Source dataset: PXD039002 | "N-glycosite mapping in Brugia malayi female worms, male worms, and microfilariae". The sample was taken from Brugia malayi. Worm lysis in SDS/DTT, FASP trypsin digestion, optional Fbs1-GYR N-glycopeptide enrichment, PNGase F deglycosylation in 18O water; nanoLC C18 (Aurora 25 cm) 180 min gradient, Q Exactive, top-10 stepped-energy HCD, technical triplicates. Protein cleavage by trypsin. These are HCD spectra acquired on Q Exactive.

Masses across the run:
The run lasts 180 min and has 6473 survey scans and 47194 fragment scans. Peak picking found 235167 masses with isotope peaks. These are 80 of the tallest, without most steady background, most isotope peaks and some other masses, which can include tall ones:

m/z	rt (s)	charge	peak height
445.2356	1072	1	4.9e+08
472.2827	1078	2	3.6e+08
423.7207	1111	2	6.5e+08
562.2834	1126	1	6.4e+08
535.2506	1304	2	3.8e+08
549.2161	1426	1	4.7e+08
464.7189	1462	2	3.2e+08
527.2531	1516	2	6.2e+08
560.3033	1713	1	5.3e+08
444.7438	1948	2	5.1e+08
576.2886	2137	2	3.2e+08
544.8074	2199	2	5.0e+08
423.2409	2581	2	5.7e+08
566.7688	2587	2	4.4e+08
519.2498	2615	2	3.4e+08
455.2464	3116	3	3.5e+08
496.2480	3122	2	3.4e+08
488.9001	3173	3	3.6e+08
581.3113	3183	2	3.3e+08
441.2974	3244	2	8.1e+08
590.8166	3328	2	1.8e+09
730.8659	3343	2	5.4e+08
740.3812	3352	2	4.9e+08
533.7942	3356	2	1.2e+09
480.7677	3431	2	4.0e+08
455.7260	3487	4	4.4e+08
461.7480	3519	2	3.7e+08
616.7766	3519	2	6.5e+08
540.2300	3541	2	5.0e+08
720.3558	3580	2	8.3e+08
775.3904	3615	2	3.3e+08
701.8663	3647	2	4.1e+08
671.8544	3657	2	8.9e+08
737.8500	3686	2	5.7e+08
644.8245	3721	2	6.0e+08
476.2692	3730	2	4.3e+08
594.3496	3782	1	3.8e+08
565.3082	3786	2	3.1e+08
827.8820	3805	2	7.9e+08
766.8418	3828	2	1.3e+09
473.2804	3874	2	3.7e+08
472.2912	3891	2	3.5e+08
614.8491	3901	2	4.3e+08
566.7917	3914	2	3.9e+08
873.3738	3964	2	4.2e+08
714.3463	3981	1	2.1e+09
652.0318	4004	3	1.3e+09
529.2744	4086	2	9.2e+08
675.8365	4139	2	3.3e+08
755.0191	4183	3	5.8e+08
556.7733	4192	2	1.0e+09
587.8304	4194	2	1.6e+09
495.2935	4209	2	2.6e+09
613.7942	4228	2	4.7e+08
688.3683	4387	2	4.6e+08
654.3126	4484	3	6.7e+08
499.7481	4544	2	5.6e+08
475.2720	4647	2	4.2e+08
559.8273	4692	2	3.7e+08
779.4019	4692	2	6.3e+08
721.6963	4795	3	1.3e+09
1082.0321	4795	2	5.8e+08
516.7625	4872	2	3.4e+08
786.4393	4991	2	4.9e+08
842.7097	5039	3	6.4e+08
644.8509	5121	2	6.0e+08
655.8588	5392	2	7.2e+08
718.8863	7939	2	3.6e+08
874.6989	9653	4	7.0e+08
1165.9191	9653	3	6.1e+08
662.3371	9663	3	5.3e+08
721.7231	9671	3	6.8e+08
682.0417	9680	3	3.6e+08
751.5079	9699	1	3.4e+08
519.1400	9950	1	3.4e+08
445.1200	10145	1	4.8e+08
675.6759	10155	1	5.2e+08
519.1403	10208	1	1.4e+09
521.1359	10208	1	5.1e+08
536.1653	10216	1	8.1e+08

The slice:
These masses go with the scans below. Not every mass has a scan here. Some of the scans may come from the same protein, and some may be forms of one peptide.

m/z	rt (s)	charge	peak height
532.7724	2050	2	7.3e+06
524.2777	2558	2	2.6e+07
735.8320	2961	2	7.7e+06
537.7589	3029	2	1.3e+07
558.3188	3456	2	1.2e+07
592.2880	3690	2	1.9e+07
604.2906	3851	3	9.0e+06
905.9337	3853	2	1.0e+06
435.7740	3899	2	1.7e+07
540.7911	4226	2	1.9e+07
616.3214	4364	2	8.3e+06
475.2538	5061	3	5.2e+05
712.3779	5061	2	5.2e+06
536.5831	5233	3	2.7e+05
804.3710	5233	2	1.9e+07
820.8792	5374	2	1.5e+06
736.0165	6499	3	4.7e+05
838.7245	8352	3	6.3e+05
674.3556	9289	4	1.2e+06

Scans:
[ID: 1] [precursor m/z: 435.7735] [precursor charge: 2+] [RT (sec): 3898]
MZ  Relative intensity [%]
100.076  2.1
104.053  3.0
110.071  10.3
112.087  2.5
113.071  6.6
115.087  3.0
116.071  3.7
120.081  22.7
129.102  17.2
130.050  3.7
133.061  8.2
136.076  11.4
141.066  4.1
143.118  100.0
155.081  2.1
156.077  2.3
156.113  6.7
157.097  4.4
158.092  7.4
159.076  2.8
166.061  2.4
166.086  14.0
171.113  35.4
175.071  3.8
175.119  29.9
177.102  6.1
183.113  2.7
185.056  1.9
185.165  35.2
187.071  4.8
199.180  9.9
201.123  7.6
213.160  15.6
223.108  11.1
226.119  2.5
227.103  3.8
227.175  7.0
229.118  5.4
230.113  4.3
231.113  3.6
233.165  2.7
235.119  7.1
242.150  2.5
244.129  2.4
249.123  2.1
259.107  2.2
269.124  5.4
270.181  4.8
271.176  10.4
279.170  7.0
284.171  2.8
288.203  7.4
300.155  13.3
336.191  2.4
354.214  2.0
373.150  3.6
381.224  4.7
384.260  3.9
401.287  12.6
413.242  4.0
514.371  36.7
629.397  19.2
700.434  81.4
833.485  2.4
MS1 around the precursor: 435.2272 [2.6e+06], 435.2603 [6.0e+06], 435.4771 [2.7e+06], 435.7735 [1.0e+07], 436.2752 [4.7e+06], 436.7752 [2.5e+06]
Fragment ions: [(112.087, "immonium R-NH3"), (143.118, "a2"), (158.092, "y1-NH3"), (159.076, "int AD-CO"), (171.113, "b2"), (175.119, "y1"), (187.071, "int AD"), (199.180, "int IL-CO"), (201.123, "int DI-CO"), (227.175, "int IL"), (229.118, "int DI"), (242.150, "b3"), (271.176, "y2-NH3"), (288.203, "y2"), (300.155, "int ADI"), (384.260, "y3-NH3"), (401.287, "y3"), (413.242, "int ADIL"), (514.371, "y4"), (629.397, "y5"), (700.434, "y6")]
Candidate sequences:
1. AVADILLR (99%)
Protein: Bm13872 (Bm13872, A0A0K0IZC6)

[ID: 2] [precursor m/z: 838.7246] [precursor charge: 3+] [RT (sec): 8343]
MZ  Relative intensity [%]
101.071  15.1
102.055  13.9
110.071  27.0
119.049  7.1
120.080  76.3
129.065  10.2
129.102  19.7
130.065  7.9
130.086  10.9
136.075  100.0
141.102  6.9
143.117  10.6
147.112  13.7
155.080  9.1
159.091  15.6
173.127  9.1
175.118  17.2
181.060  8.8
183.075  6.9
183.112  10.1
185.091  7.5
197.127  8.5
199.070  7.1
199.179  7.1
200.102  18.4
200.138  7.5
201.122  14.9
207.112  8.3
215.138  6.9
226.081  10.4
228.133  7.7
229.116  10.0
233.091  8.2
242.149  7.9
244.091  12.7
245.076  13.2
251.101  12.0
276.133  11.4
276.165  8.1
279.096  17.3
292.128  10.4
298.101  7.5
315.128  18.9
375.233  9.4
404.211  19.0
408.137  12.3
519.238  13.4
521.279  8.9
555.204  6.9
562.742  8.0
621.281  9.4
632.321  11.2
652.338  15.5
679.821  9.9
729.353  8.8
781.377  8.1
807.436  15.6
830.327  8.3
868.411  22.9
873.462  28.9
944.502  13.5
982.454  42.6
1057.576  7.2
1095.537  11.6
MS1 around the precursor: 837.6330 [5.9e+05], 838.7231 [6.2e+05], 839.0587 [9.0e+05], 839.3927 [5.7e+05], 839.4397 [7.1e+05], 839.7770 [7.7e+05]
Fragment ions: [(101.071, "immonium Q"), (102.055, "immonium E"), (120.080, "immonium F"), (136.075, "immonium Y"), (173.127, "int VT-CO"), (175.118, "y1"), (183.112, "int VT-H2O"), (200.138, "int NL-CO"), (201.122, "int VT"), (226.081, "int EN-H2O"), (228.133, "int NL"), (244.091, "int EN"), (245.076, "int DE"), (251.101, "a2"), (276.133, "int FQ"), (276.165, "y2"), (279.096, "b2"), (292.128, "int YQ"), (375.233, "y3"), (408.137, "b3"), (555.204, "b4"), (652.338, "y5"), (781.377, "y6"), (830.327, "b6"), (868.411, "y7"), (982.454, "y8"), (1095.537, "y9")]
Candidate sequences:
1. YDEFFQAYQNLLNSENYVTR (99%)
Protein: Bm13872 (Bm13872, A0A0K0IZC6)
Probably co-isolated: AQDIEAGDGTTTVVVIAGALLDGAEK, 3+, precursor 838.77. Ions: y1 147.112, b2 200.102, b3 315.128, y4 404.211, y5 519.238, y6 632.321, y9 873.462, y10 944.502, y11 1057.576

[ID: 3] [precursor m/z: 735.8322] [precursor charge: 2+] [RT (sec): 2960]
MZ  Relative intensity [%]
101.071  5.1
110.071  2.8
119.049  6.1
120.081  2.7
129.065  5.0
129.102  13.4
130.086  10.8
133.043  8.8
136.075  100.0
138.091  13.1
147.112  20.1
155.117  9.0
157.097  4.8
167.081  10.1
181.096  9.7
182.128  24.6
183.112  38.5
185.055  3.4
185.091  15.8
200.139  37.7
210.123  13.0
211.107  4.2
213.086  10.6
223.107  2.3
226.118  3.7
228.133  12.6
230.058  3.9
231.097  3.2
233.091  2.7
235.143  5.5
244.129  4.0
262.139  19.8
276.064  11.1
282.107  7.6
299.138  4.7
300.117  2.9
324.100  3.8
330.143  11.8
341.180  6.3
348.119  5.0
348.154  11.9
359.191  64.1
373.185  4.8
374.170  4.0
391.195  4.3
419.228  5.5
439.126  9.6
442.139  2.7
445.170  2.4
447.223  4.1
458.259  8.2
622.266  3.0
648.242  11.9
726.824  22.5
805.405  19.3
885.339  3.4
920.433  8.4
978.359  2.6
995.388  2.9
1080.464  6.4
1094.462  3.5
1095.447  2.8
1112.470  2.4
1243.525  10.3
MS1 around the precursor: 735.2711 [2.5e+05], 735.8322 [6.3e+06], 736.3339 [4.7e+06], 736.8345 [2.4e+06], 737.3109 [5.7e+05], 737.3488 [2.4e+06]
Fragment ions: [(101.071, "a1"), (129.102, "y1-H2O"), (130.086, "y1-NH3"), (133.043, "immonium C(cam)"), (136.075, "immonium Y"), (147.112, "y1"), (157.097, "int PS-CO"), (167.081, "int PS-H2O"), (185.091, "int PS"), (200.139, "a2"), (210.123, "b2-H2O"), (211.107, "b2-NH3"), (213.086, "int DP"), (228.133, "b2"), (244.129, "y2-H2O"), (262.139, "y2"), (276.064, "int C[+57.0215]D"), (282.107, "int DPS-H2O"), (300.117, "int DPS"), (324.100, "int YC[+57.0215]"), (330.143, "int PSY-H2O"), (341.180, "y3-H2O"), (348.154, "int PSY"), (359.191, "y3"), (373.185, "b3-H2O"), (374.170, "b3-NH3"), (391.195, "b3"), (439.126, "int YC[+57.0215]D"), (447.223, "int PSYV"), (458.259, "y4"), (622.266, "y10++"), (648.242, "b5-H2O"), (726.824, "prec-H2O++"), (805.405, "y7"), (920.433, "y8"), (995.388, "b8-H2O"), (1080.464, "y9"), (1094.462, "b9-H2O"), (1095.447, "b9-NH3"), (1112.470, "b9"), (1243.525, "y10")]
Candidate sequences:
1. QVYC[+57.0215]DPSYVPDK (99%)
Protein: Rab GDP dissociation inhibitor (bma-gdi-1, A0A0H5S9N2)

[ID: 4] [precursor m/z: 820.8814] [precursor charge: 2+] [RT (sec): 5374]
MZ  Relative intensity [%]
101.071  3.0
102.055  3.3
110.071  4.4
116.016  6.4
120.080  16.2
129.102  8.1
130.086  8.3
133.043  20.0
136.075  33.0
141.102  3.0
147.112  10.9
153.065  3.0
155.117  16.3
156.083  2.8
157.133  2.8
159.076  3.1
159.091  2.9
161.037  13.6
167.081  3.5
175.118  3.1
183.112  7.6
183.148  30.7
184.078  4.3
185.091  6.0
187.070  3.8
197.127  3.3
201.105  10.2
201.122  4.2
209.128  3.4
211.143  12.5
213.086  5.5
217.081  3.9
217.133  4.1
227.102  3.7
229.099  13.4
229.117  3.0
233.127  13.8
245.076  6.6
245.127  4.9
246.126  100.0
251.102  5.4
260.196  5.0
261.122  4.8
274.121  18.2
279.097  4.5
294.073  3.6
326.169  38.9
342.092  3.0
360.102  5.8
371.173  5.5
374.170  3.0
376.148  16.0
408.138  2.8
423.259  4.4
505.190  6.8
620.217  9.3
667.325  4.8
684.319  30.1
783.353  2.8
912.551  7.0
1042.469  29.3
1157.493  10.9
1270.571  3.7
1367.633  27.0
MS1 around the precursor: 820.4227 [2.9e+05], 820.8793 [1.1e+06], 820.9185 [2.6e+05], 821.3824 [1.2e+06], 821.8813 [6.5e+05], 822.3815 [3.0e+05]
Fragment ions: [(102.055, "immonium E"), (129.102, "y1-H2O"), (130.086, "y1-NH3"), (133.043, "a1"), (136.075, "immonium Y"), (147.112, "y1"), (183.148, "int LP-CO"), (185.091, "int DP-CO"), (201.122, "int LD-CO"), (211.143, "int LP"), (213.086, "int DP"), (217.081, "int DE-CO"), (229.117, "int LD"), (233.127, "int PY-CO"), (245.076, "int DE"), (246.126, "a2"), (251.102, "int YD-CO"), (260.196, "y2"), (261.122, "int PY"), (274.121, "b2"), (279.097, "int YD"), (326.169, "int PLD"), (342.092, "int DED-H2O"), (360.102, "int DED"), (371.173, "b3"), (376.148, "int DPY"), (408.138, "int YDE"), (423.259, "y3"), (505.190, "int PYDE"), (620.217, "int PYDED"), (667.325, "y5"), (684.319, "y11++"), (1042.469, "y8"), (1157.493, "y9"), (1270.571, "y10"), (1367.633, "y11")]
Candidate sequences:
1. C[+57.0215]LPLDPYDEDYLK (99%)
Protein: Bm4597 (Bm4597, A0A0J9XY92)

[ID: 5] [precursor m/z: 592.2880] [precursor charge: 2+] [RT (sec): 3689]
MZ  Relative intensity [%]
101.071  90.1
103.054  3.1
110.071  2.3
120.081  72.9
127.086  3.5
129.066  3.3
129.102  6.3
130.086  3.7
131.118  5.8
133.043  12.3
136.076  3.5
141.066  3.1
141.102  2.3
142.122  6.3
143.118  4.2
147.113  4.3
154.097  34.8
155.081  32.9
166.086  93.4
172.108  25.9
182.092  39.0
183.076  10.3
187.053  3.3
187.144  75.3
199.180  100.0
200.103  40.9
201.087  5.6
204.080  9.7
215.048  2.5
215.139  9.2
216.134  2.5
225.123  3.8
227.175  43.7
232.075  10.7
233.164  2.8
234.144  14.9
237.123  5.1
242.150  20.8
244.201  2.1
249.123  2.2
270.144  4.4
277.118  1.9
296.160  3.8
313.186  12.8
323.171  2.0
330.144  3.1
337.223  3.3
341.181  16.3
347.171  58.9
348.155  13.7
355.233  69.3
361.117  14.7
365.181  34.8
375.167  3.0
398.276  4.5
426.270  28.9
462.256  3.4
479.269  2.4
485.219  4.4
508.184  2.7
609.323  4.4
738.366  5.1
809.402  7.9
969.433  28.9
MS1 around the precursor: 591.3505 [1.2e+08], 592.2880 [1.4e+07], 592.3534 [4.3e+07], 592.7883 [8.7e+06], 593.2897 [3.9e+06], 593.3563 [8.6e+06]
Fragment ions: [(120.081, "immonium F"), (129.102, "y1-H2O"), (130.086, "y1-NH3"), (133.043, "immonium C(cam)"), (147.113, "y1"), (187.144, "a2"), (215.139, "b2"), (216.134, "y2-H2O"), (234.144, "y2"), (296.160, "y5-H2O++"), (330.144, "int AEF-H2O"), (347.171, "a3"), (348.155, "int AEF"), (361.117, "int C[+57.0215]AE"), (375.167, "b3"), (462.256, "y4"), (485.219, "y8++"), (508.184, "int C[+57.0215]AEF"), (609.323, "y5"), (738.366, "y6"), (809.402, "y7"), (969.433, "y8")]
Candidate sequences:
1. TIC[+57.0215]AEFLDSK (99%)
Protein: Bm13872 (Bm13872, A0A0K0IZC6)

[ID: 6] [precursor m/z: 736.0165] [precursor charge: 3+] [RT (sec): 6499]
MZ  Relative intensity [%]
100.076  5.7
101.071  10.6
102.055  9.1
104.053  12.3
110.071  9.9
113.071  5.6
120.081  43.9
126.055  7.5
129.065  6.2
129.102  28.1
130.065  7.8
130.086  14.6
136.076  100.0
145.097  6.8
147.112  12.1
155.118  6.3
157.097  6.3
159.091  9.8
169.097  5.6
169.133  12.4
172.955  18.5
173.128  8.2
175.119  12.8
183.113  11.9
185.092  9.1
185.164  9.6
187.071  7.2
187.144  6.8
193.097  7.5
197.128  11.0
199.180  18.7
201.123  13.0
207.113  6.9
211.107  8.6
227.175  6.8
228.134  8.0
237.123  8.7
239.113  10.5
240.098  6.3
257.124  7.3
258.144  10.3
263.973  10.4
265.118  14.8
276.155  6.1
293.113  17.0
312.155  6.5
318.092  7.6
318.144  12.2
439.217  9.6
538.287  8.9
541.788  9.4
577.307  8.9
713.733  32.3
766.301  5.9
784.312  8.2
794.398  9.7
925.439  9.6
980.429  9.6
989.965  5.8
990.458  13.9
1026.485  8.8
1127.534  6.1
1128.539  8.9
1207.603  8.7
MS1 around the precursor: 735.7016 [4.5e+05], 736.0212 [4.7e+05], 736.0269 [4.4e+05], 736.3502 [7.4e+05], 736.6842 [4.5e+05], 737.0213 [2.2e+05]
Fragment ions: [(101.071, "immonium Q"), (102.055, "immonium E"), (104.053, "immonium M"), (120.081, "immonium F"), (129.102, "y1-H2O"), (130.086, "y1-NH3"), (136.076, "immonium Y"), (145.097, "a2"), (147.112, "y1"), (211.107, "y3-H2O++"), (258.144, "y2-H2O"), (276.155, "y2"), (312.155, "int DPV"), (318.144, "b3-H2O"), (439.217, "y3"), (538.287, "y4"), (766.301, "b7-H2O"), (784.312, "b7"), (794.398, "y6"), (925.439, "y7"), (980.429, "b9"), (1026.485, "y8"), (1127.534, "y9")]
Candidate sequences:
1. ATYEGFDPVVTTMQQVYEK (99%)
Protein: Rab GDP dissociation inhibitor (bma-gdi-1, A0A0H5S9N2)

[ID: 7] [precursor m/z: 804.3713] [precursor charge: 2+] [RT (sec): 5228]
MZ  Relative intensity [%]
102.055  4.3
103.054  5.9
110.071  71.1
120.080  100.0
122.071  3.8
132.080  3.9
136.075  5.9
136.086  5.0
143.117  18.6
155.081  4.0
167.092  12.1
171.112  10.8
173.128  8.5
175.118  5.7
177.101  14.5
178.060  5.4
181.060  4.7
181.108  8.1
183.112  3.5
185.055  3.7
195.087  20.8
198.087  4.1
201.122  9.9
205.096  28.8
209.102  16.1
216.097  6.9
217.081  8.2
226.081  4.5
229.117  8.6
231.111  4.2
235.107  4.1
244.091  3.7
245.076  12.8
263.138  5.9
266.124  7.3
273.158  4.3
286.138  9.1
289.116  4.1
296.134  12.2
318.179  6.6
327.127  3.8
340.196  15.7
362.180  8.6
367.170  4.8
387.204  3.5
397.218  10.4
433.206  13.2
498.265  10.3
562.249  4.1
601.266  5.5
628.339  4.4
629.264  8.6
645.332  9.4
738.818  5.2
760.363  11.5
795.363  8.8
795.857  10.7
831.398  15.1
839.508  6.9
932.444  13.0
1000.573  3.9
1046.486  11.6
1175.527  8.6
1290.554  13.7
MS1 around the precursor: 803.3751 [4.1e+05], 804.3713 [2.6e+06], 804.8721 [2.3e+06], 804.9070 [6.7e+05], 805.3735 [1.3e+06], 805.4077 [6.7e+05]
Fragment ions: [(102.055, "immonium E"), (110.071, "immonium H"), (120.080, "immonium F"), (143.117, "int GL-CO"), (167.092, "int GH-CO"), (171.112, "int GL"), (177.101, "a2"), (181.108, "int HA-CO"), (195.087, "int GH"), (198.087, "int NT-H2O"), (201.122, "int LD-CO"), (205.096, "b2"), (209.102, "int HA"), (216.097, "int NT"), (217.081, "int DE-CO"), (226.081, "int EN-H2O"), (229.117, "int LD"), (244.091, "int EN"), (245.076, "int DE"), (266.124, "int GHA"), (286.138, "int GLD"), (296.134, "int TGH"), (318.179, "b3"), (340.196, "y3"), (367.170, "int TGHA"), (397.218, "y4"), (433.206, "b4"), (498.265, "y5"), (562.249, "b5"), (645.332, "y6"), (738.818, "b14++"), (760.363, "y7"), (795.363, "prec-H2O++"), (795.857, "prec-NH3++"), (831.398, "y8"), (932.444, "y9"), (1046.486, "y10"), (1175.527, "y11"), (1290.554, "y12")]
Candidate sequences:
1. FGLDENTADFTGHAL (99%)
Protein: Rab GDP dissociation inhibitor (bma-gdi-1, A0A0H5S9N2)

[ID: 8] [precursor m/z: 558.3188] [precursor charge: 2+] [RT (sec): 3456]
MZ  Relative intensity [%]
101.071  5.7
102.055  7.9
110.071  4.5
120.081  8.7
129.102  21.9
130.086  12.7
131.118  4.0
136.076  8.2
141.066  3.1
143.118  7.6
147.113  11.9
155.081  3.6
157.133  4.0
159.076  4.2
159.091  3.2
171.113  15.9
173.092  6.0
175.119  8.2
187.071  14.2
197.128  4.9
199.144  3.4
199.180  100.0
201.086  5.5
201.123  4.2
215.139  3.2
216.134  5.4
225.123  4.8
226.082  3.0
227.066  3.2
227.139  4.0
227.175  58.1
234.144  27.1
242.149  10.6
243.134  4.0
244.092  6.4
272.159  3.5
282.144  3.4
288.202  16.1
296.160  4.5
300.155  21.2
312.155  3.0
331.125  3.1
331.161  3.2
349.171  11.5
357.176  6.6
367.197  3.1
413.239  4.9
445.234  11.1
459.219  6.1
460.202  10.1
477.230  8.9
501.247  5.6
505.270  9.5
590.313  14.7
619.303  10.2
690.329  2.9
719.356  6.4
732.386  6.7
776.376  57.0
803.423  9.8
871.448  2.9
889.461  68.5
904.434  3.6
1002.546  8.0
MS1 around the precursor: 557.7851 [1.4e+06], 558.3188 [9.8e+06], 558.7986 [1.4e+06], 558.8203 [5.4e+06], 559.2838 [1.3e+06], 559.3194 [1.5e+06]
Fragment ions: [(101.071, "immonium Q"), (102.055, "immonium E"), (129.102, "y1-H2O"), (130.086, "y1-NH3"), (143.118, "int IG-CO"), (147.113, "y1"), (159.076, "int GE-CO"), (171.113, "int IG"), (187.071, "int GE"), (199.180, "a2"), (215.139, "int EL-CO"), (216.134, "y2-H2O"), (225.123, "int EL-H2O"), (227.175, "b2"), (234.144, "y2"), (242.149, "int LQ"), (243.134, "int EL"), (244.092, "int QD"), (282.144, "int IGE-H2O"), (300.155, "int IGE"), (331.125, "int QDS"), (331.161, "y3-H2O"), (349.171, "y3"), (357.176, "int LQD"), (413.239, "int LIGE"), (445.234, "y8++"), (459.219, "y4-H2O"), (460.202, "y4-NH3"), (477.230, "y4"), (590.313, "y5"), (719.356, "y6"), (776.376, "y7"), (871.448, "y8-H2O"), (889.461, "y8"), (1002.546, "y9")]
Candidate sequences:
1. ILIGELQDSK (99%)
Protein: Bm4597 (Bm4597, A0A0J9XY92)

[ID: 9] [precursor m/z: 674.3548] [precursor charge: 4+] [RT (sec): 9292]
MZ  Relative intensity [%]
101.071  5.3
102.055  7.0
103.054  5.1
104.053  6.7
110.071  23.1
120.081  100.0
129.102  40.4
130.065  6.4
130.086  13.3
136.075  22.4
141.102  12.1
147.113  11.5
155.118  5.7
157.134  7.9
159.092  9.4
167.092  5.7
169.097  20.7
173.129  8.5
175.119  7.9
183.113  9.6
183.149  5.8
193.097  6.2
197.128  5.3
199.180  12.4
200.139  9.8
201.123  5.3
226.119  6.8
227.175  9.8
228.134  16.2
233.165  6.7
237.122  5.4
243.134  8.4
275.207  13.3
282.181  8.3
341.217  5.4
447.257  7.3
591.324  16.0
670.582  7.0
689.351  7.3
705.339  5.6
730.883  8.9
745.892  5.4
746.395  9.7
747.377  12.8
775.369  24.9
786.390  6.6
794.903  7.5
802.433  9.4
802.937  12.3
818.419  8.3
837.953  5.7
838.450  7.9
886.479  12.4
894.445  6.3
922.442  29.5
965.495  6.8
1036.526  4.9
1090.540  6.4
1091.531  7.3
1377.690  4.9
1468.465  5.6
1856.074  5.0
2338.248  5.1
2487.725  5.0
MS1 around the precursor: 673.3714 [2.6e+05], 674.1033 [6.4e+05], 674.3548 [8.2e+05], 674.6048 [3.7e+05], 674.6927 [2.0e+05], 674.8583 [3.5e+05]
Fragment ions: -
Candidate sequences: no reliable match

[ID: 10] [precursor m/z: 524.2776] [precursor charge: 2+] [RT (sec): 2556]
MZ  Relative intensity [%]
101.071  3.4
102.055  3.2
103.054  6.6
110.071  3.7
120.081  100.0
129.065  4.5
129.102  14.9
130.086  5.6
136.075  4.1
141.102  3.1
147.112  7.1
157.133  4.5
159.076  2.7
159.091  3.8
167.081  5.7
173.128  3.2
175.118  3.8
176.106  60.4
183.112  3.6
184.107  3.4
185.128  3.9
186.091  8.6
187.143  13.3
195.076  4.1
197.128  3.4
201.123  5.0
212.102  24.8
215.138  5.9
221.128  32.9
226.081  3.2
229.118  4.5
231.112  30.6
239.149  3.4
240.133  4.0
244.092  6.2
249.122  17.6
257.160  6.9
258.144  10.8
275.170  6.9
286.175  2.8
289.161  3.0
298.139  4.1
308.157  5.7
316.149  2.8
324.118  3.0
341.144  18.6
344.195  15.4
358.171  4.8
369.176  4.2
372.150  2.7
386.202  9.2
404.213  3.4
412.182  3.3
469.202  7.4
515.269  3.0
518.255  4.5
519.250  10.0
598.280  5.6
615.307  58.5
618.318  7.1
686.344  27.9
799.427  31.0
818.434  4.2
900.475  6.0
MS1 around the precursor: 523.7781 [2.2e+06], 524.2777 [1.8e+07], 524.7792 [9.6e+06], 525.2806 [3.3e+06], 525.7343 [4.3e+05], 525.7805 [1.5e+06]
Fragment ions: [(101.071, "immonium Q"), (102.055, "immonium E"), (120.081, "immonium F"), (129.102, "y1-H2O"), (130.086, "y1-NH3"), (147.112, "y1"), (157.133, "int LA-CO"), (184.107, "int PN-CO"), (185.128, "int LA"), (187.143, "int TL-CO"), (197.128, "int TL-H2O"), (212.102, "int PN"), (215.138, "int TL"), (221.128, "a2"), (226.081, "int NE-H2O"), (231.112, "b2-H2O"), (244.092, "int NE"), (249.122, "b2"), (257.160, "y2-H2O"), (258.144, "y2-NH3"), (275.170, "y2"), (286.175, "int TLA"), (308.157, "y5++"), (341.144, "int PNE"), (344.195, "b3-H2O"), (372.150, "int NEQ"), (386.202, "y3-H2O"), (404.213, "y3"), (412.182, "int APNE"), (469.202, "int PNEQ"), (515.269, "prec-H2O++"), (518.255, "y4"), (598.280, "y5-NH3"), (615.307, "y5"), (686.344, "y6"), (799.427, "y7"), (900.475, "y8")]
Candidate sequences:
1. FTLAPNEQK (99%)
Protein: Cytochrome b-c1 complex subunit 8 (Bm4125, A0A0K0JDA5)

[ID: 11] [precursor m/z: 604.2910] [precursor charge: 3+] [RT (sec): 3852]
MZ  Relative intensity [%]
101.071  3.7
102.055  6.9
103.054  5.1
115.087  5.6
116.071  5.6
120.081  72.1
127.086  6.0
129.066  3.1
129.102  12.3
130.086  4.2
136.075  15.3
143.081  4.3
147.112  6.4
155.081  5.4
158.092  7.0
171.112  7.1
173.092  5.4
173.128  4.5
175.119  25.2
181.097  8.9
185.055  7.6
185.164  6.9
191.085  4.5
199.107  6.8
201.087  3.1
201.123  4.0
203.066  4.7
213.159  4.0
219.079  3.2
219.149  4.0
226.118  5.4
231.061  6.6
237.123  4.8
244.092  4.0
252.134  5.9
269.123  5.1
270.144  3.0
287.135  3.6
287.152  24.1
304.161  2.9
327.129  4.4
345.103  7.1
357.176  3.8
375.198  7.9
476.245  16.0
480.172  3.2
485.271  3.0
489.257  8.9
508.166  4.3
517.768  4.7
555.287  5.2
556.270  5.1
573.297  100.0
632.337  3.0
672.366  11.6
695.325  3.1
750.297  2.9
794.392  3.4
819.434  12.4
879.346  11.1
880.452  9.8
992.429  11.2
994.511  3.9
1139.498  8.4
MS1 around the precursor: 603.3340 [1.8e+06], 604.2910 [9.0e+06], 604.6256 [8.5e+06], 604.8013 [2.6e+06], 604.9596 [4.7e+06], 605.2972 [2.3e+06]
Fragment ions: [(102.055, "immonium E"), (120.081, "immonium F"), (136.075, "immonium Y"), (155.081, "int TA-H2O"), (158.092, "y1-NH3"), (171.112, "int PT-CO"), (173.092, "int TA"), (175.119, "y1"), (181.097, "int PT-H2O"), (199.107, "int PT"), (201.087, "int AE"), (203.066, "a2"), (231.061, "b2"), (244.092, "int NE"), (252.134, "int PTA-H2O"), (270.144, "int PTA"), (287.135, "y2-NH3"), (287.152, "y5++"), (304.161, "y2"), (345.103, "b3"), (357.176, "int NEL"), (375.198, "y3"), (476.245, "y4"), (480.172, "a4"), (485.271, "int KNEL"), (508.166, "b4"), (555.287, "y5-H2O"), (556.270, "y5-NH3"), (573.297, "y5"), (672.366, "y6"), (750.297, "b6"), (819.434, "y7"), (879.346, "b7"), (992.429, "b8"), (1139.498, "b9")]
Candidate sequences:
1. DDNYKNELFVPTAER (99%)
Protein: Rab GDP dissociation inhibitor (bma-gdi-1, A0A0H5S9N2)

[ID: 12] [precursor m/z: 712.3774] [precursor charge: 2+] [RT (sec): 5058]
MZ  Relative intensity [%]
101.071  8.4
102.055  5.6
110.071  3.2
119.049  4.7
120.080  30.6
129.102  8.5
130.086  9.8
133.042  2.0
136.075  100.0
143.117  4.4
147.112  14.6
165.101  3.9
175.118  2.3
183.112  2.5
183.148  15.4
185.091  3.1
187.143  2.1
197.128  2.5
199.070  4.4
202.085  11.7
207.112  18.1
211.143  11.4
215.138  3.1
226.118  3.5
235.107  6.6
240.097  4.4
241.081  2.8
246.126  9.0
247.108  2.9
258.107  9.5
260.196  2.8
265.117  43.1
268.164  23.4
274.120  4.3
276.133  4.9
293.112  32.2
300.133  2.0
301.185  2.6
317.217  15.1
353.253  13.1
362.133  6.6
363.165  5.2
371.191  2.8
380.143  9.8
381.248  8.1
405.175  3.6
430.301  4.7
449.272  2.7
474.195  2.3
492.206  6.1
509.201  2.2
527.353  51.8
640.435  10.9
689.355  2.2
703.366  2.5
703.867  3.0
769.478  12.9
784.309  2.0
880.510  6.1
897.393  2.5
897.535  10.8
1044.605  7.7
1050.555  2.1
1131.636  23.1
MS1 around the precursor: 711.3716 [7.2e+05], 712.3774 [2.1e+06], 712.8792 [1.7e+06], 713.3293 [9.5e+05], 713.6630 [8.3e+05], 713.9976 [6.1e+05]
Fragment ions: [(101.071, "immonium Q"), (102.055, "immonium E"), (120.080, "immonium F"), (129.102, "y1-H2O"), (130.086, "y1-NH3"), (136.075, "immonium Y"), (147.112, "y1"), (183.148, "int IP-CO"), (207.112, "int SF-CO"), (211.143, "int IP"), (235.107, "int SF"), (240.097, "int QE-H2O"), (258.107, "int QE"), (260.196, "y2"), (265.117, "a2"), (268.164, "int PLG"), (276.133, "int FQ"), (293.112, "b2"), (317.217, "y3"), (362.133, "b3-H2O"), (363.165, "int SFQ"), (371.191, "int QEI"), (380.143, "b3"), (381.248, "int IPLG"), (405.175, "int FQE"), (430.301, "y4"), (449.272, "y8++"), (492.206, "int ESFQ"), (509.201, "b4-H2O"), (527.353, "y5"), (640.435, "y6"), (703.366, "prec-H2O++"), (703.867, "prec-NH3++"), (769.478, "y7"), (784.309, "b6"), (880.510, "y8-NH3"), (897.393, "b7"), (897.535, "y8"), (1044.605, "y9"), (1131.636, "y10")]
Candidate sequences:
1. YESFQEIPLGIK (99%)
Protein: Bm4597 (Bm4597, A0A0J9XY92)

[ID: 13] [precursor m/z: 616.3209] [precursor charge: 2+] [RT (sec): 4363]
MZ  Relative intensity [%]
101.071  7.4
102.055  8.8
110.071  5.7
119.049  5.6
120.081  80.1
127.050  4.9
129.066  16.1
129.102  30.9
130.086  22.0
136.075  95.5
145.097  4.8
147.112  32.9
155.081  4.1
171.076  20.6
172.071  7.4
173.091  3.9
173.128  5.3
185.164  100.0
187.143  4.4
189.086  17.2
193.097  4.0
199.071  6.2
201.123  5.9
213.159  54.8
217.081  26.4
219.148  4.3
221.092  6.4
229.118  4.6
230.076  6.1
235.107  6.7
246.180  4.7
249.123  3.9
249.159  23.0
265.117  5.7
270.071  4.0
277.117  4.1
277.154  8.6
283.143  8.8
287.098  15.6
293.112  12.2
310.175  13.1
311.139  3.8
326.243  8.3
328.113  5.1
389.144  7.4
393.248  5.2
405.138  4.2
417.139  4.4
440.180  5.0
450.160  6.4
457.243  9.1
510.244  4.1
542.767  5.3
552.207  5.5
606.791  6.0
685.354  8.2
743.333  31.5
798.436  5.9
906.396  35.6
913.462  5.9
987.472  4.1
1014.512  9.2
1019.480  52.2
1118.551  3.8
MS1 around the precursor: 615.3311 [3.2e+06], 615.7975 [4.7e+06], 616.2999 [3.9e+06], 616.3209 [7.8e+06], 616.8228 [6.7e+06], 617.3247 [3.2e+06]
Fragment ions: [(120.081, "immonium F"), (129.102, "y1-H2O"), (130.086, "y1-NH3"), (136.075, "immonium Y"), (147.112, "y1"), (172.071, "int GN"), (185.164, "a2"), (193.097, "int YG-CO"), (213.159, "b2"), (221.092, "int YG"), (230.076, "int ND"), (249.159, "int LY-CO"), (277.154, "int LY"), (283.143, "int FY-CO"), (287.098, "int GND"), (310.175, "y2"), (311.139, "int FY"), (326.243, "b3"), (450.160, "int YGND"), (457.243, "y3"), (510.244, "y8++"), (743.333, "y6"), (906.396, "y7"), (1019.480, "y8"), (1118.551, "y9")]
Candidate sequences:
1. LVLYGNDFYK (99%)
Protein: Bm13872 (Bm13872, A0A0K0IZC6)

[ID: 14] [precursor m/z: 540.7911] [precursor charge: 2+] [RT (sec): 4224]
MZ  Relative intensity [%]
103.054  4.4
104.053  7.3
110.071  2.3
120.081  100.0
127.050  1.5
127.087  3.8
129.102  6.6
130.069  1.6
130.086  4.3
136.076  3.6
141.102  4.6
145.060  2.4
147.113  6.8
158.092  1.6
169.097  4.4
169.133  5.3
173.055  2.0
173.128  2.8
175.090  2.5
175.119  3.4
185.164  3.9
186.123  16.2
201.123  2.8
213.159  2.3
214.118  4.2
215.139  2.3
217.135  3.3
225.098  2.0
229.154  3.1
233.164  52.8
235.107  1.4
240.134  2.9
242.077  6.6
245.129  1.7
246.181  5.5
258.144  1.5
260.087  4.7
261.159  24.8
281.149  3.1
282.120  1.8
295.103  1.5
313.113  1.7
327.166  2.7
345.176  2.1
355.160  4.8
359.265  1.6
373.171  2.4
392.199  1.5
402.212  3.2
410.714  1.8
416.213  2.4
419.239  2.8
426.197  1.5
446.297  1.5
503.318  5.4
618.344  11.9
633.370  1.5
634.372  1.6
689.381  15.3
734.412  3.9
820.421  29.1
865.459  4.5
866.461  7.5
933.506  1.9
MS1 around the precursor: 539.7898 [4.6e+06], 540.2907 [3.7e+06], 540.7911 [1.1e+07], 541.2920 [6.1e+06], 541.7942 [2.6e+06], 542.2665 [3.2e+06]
Fragment ions: [(104.053, "immonium M"), (120.081, "immonium F"), (127.050, "int GS-H2O"), (129.102, "y1-H2O"), (130.086, "y1-NH3"), (145.060, "int GS"), (147.113, "y1"), (173.055, "int N[+0.9840]G"), (173.128, "int SL-CO"), (185.164, "int LV-CO"), (201.123, "int SL"), (213.159, "int LV"), (217.135, "int LM-CO"), (229.154, "y2-NH3"), (233.164, "a2"), (240.134, "int GSL-H2O"), (242.077, "int N[+0.9840]GS-H2O"), (245.129, "int LM"), (246.181, "y2"), (258.144, "int GSL"), (260.087, "int N[+0.9840]GS"), (261.159, "b2"), (359.265, "y3"), (373.171, "int N[+0.9840]GSL"), (392.199, "b3"), (410.714, "y8++"), (446.297, "y4"), (503.318, "y5"), (618.344, "y6"), (689.381, "y7"), (820.421, "y8"), (933.506, "y9")]
Candidate sequences:
1. FLMAN[+0.9840]GSLVK (99%)
Protein: Rab GDP dissociation inhibitor (bma-gdi-1, A0A0H5S9N2)

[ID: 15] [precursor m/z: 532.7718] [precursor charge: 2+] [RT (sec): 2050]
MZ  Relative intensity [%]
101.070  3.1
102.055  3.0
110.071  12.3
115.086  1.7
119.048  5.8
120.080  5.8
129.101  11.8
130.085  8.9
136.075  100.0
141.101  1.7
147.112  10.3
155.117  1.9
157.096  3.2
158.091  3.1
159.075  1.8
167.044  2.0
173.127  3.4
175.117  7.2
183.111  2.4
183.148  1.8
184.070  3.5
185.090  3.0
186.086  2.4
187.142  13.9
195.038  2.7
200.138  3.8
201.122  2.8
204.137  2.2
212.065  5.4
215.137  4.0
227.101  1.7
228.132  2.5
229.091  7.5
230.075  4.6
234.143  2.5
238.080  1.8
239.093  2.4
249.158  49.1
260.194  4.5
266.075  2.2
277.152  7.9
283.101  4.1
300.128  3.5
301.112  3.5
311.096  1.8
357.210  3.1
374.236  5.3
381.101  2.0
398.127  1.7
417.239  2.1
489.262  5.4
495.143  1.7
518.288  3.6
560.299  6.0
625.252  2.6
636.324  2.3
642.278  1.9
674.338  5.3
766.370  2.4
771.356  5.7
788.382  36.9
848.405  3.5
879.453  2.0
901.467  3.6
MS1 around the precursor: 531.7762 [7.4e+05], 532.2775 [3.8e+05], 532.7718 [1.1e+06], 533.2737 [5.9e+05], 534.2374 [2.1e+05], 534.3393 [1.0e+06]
Fragment ions: [(129.101, "y1-H2O"), (130.085, "y1-NH3"), (136.075, "immonium Y"), (147.112, "y1"), (158.091, "int NA-CO"), (186.086, "int NA"), (200.138, "int IN-CO"), (228.132, "int IN"), (229.091, "int NN"), (230.075, "int DN"), (249.158, "a2"), (260.194, "y2"), (277.152, "b2"), (300.128, "int NNA"), (301.112, "int NAD"), (357.210, "y3-NH3"), (374.236, "y3"), (489.262, "y4"), (560.299, "y5"), (674.338, "y6"), (771.356, "y7-NH3"), (788.382, "y7"), (901.467, "y8")]
Candidate sequences:
1. YINNADNLK (99%)
Protein: Bm13872 (Bm13872, A0A0K0IZC6)

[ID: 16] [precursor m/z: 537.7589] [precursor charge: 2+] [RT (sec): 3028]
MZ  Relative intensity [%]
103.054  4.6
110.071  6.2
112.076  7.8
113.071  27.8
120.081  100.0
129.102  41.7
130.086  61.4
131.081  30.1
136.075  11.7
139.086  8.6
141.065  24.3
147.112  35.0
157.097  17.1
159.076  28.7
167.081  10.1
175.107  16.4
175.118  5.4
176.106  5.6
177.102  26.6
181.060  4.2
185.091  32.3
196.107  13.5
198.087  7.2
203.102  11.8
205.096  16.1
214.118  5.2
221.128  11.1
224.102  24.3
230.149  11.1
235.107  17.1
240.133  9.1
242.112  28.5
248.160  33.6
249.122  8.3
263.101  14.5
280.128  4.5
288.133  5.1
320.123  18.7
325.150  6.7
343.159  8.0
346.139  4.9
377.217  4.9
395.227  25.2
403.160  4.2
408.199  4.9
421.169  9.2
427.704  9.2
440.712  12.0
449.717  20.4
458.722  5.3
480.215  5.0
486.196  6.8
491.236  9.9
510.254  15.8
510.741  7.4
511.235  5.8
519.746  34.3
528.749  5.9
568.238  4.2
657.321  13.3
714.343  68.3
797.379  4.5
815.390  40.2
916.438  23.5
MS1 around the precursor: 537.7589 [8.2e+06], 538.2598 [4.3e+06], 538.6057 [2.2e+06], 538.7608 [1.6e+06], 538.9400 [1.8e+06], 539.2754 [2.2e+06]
Fragment ions: [(120.081, "immonium F"), (129.102, "y1-H2O"), (130.086, "y1-NH3"), (131.081, "a2"), (141.065, "b2-H2O"), (147.112, "y1"), (159.076, "b2"), (175.107, "int TT-CO"), (177.102, "int GF-CO"), (185.091, "int TT-H2O"), (203.102, "int TT"), (205.096, "int GF"), (221.128, "int FT-CO"), (230.149, "y2-H2O"), (235.107, "int FD-CO"), (242.112, "b3-H2O"), (248.160, "y2"), (249.122, "int FT"), (263.101, "int FD"), (320.123, "int GFD"), (343.159, "b4-H2O"), (377.217, "y3-H2O"), (395.227, "y3"), (408.199, "y7++"), (421.169, "int TGFD"), (449.717, "y8-H2O++"), (458.722, "y8++"), (510.254, "y4"), (528.749, "prec-H2O++"), (657.321, "y5"), (714.343, "y6"), (797.379, "y7-H2O"), (815.390, "y7"), (916.438, "y8")]
Candidate sequences:
1. GTTTGFDFTK (99%)
Protein: Rab GDP dissociation inhibitor (bma-gdi-1, A0A0H5S9N2)

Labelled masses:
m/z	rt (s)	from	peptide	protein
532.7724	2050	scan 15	YINNADNLK	Bm13872 (A0A0K0IZC6)
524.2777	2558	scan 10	FTLAPNEQK	Cytochrome b-c1 complex subunit 8 (A0A0K0JDA5)
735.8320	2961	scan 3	QVYC[+57.0215]DPSYVPDK	bma-gdi-1
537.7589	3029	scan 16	GTTTGFDFTK	bma-gdi-1
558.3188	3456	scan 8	ILIGELQDSK	Bm4597 (A0A0J9XY92)
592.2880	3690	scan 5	TIC[+57.0215]AEFLDSK	Bm13872 (A0A0K0IZC6)
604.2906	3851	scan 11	DDNYKNELFVPTAER	bma-gdi-1
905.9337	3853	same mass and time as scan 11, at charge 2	DDNYKNELFVPTAER	bma-gdi-1
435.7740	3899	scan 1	AVADILLR	Bm13872 (A0A0K0IZC6)
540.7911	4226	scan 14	FLMAN[+0.9840]GSLVK	bma-gdi-1
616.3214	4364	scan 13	LVLYGNDFYK	Bm13872 (A0A0K0IZC6)
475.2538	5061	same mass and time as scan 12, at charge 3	YESFQEIPLGIK	Bm4597 (A0A0J9XY92)
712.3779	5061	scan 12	YESFQEIPLGIK	Bm4597 (A0A0J9XY92)
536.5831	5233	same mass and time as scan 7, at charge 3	FGLDENTADFTGHAL	bma-gdi-1
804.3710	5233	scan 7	FGLDENTADFTGHAL	bma-gdi-1
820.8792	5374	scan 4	C[+57.0215]LPLDPYDEDYLK	Bm4597 (A0A0J9XY92)
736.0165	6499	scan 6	ATYEGFDPVVTTMQQVYEK	bma-gdi-1
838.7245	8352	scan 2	YDEFFQAYQNLLNSENYVTR	Bm13872 (A0A0K0IZC6)
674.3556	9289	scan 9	unassigned	-

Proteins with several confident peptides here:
- Scans 1, 2, 5, 13 and 15: 5 peptides of Bm13872 (Bm13872, A0A0K0IZC6). These scans cover residues 160-169, 198-227, 250-258 and 291-298 of its 336 residues.
- Scans 3, 6, 7, 11, 14 and 16: 6 peptides of Rab GDP dissociation inhibitor (bma-gdi-1, A0A0H5S9N2). These scans cover residues 81-90, 157-190, 195-209, 280-291 and 425-434 of its 444 residues.
- Scans 4, 8 and 12: 3 peptides of Bm4597 (Bm4597, A0A0J9XY92). These scans cover residues 37-49, 152-163 and 375-384 of its 513 residues.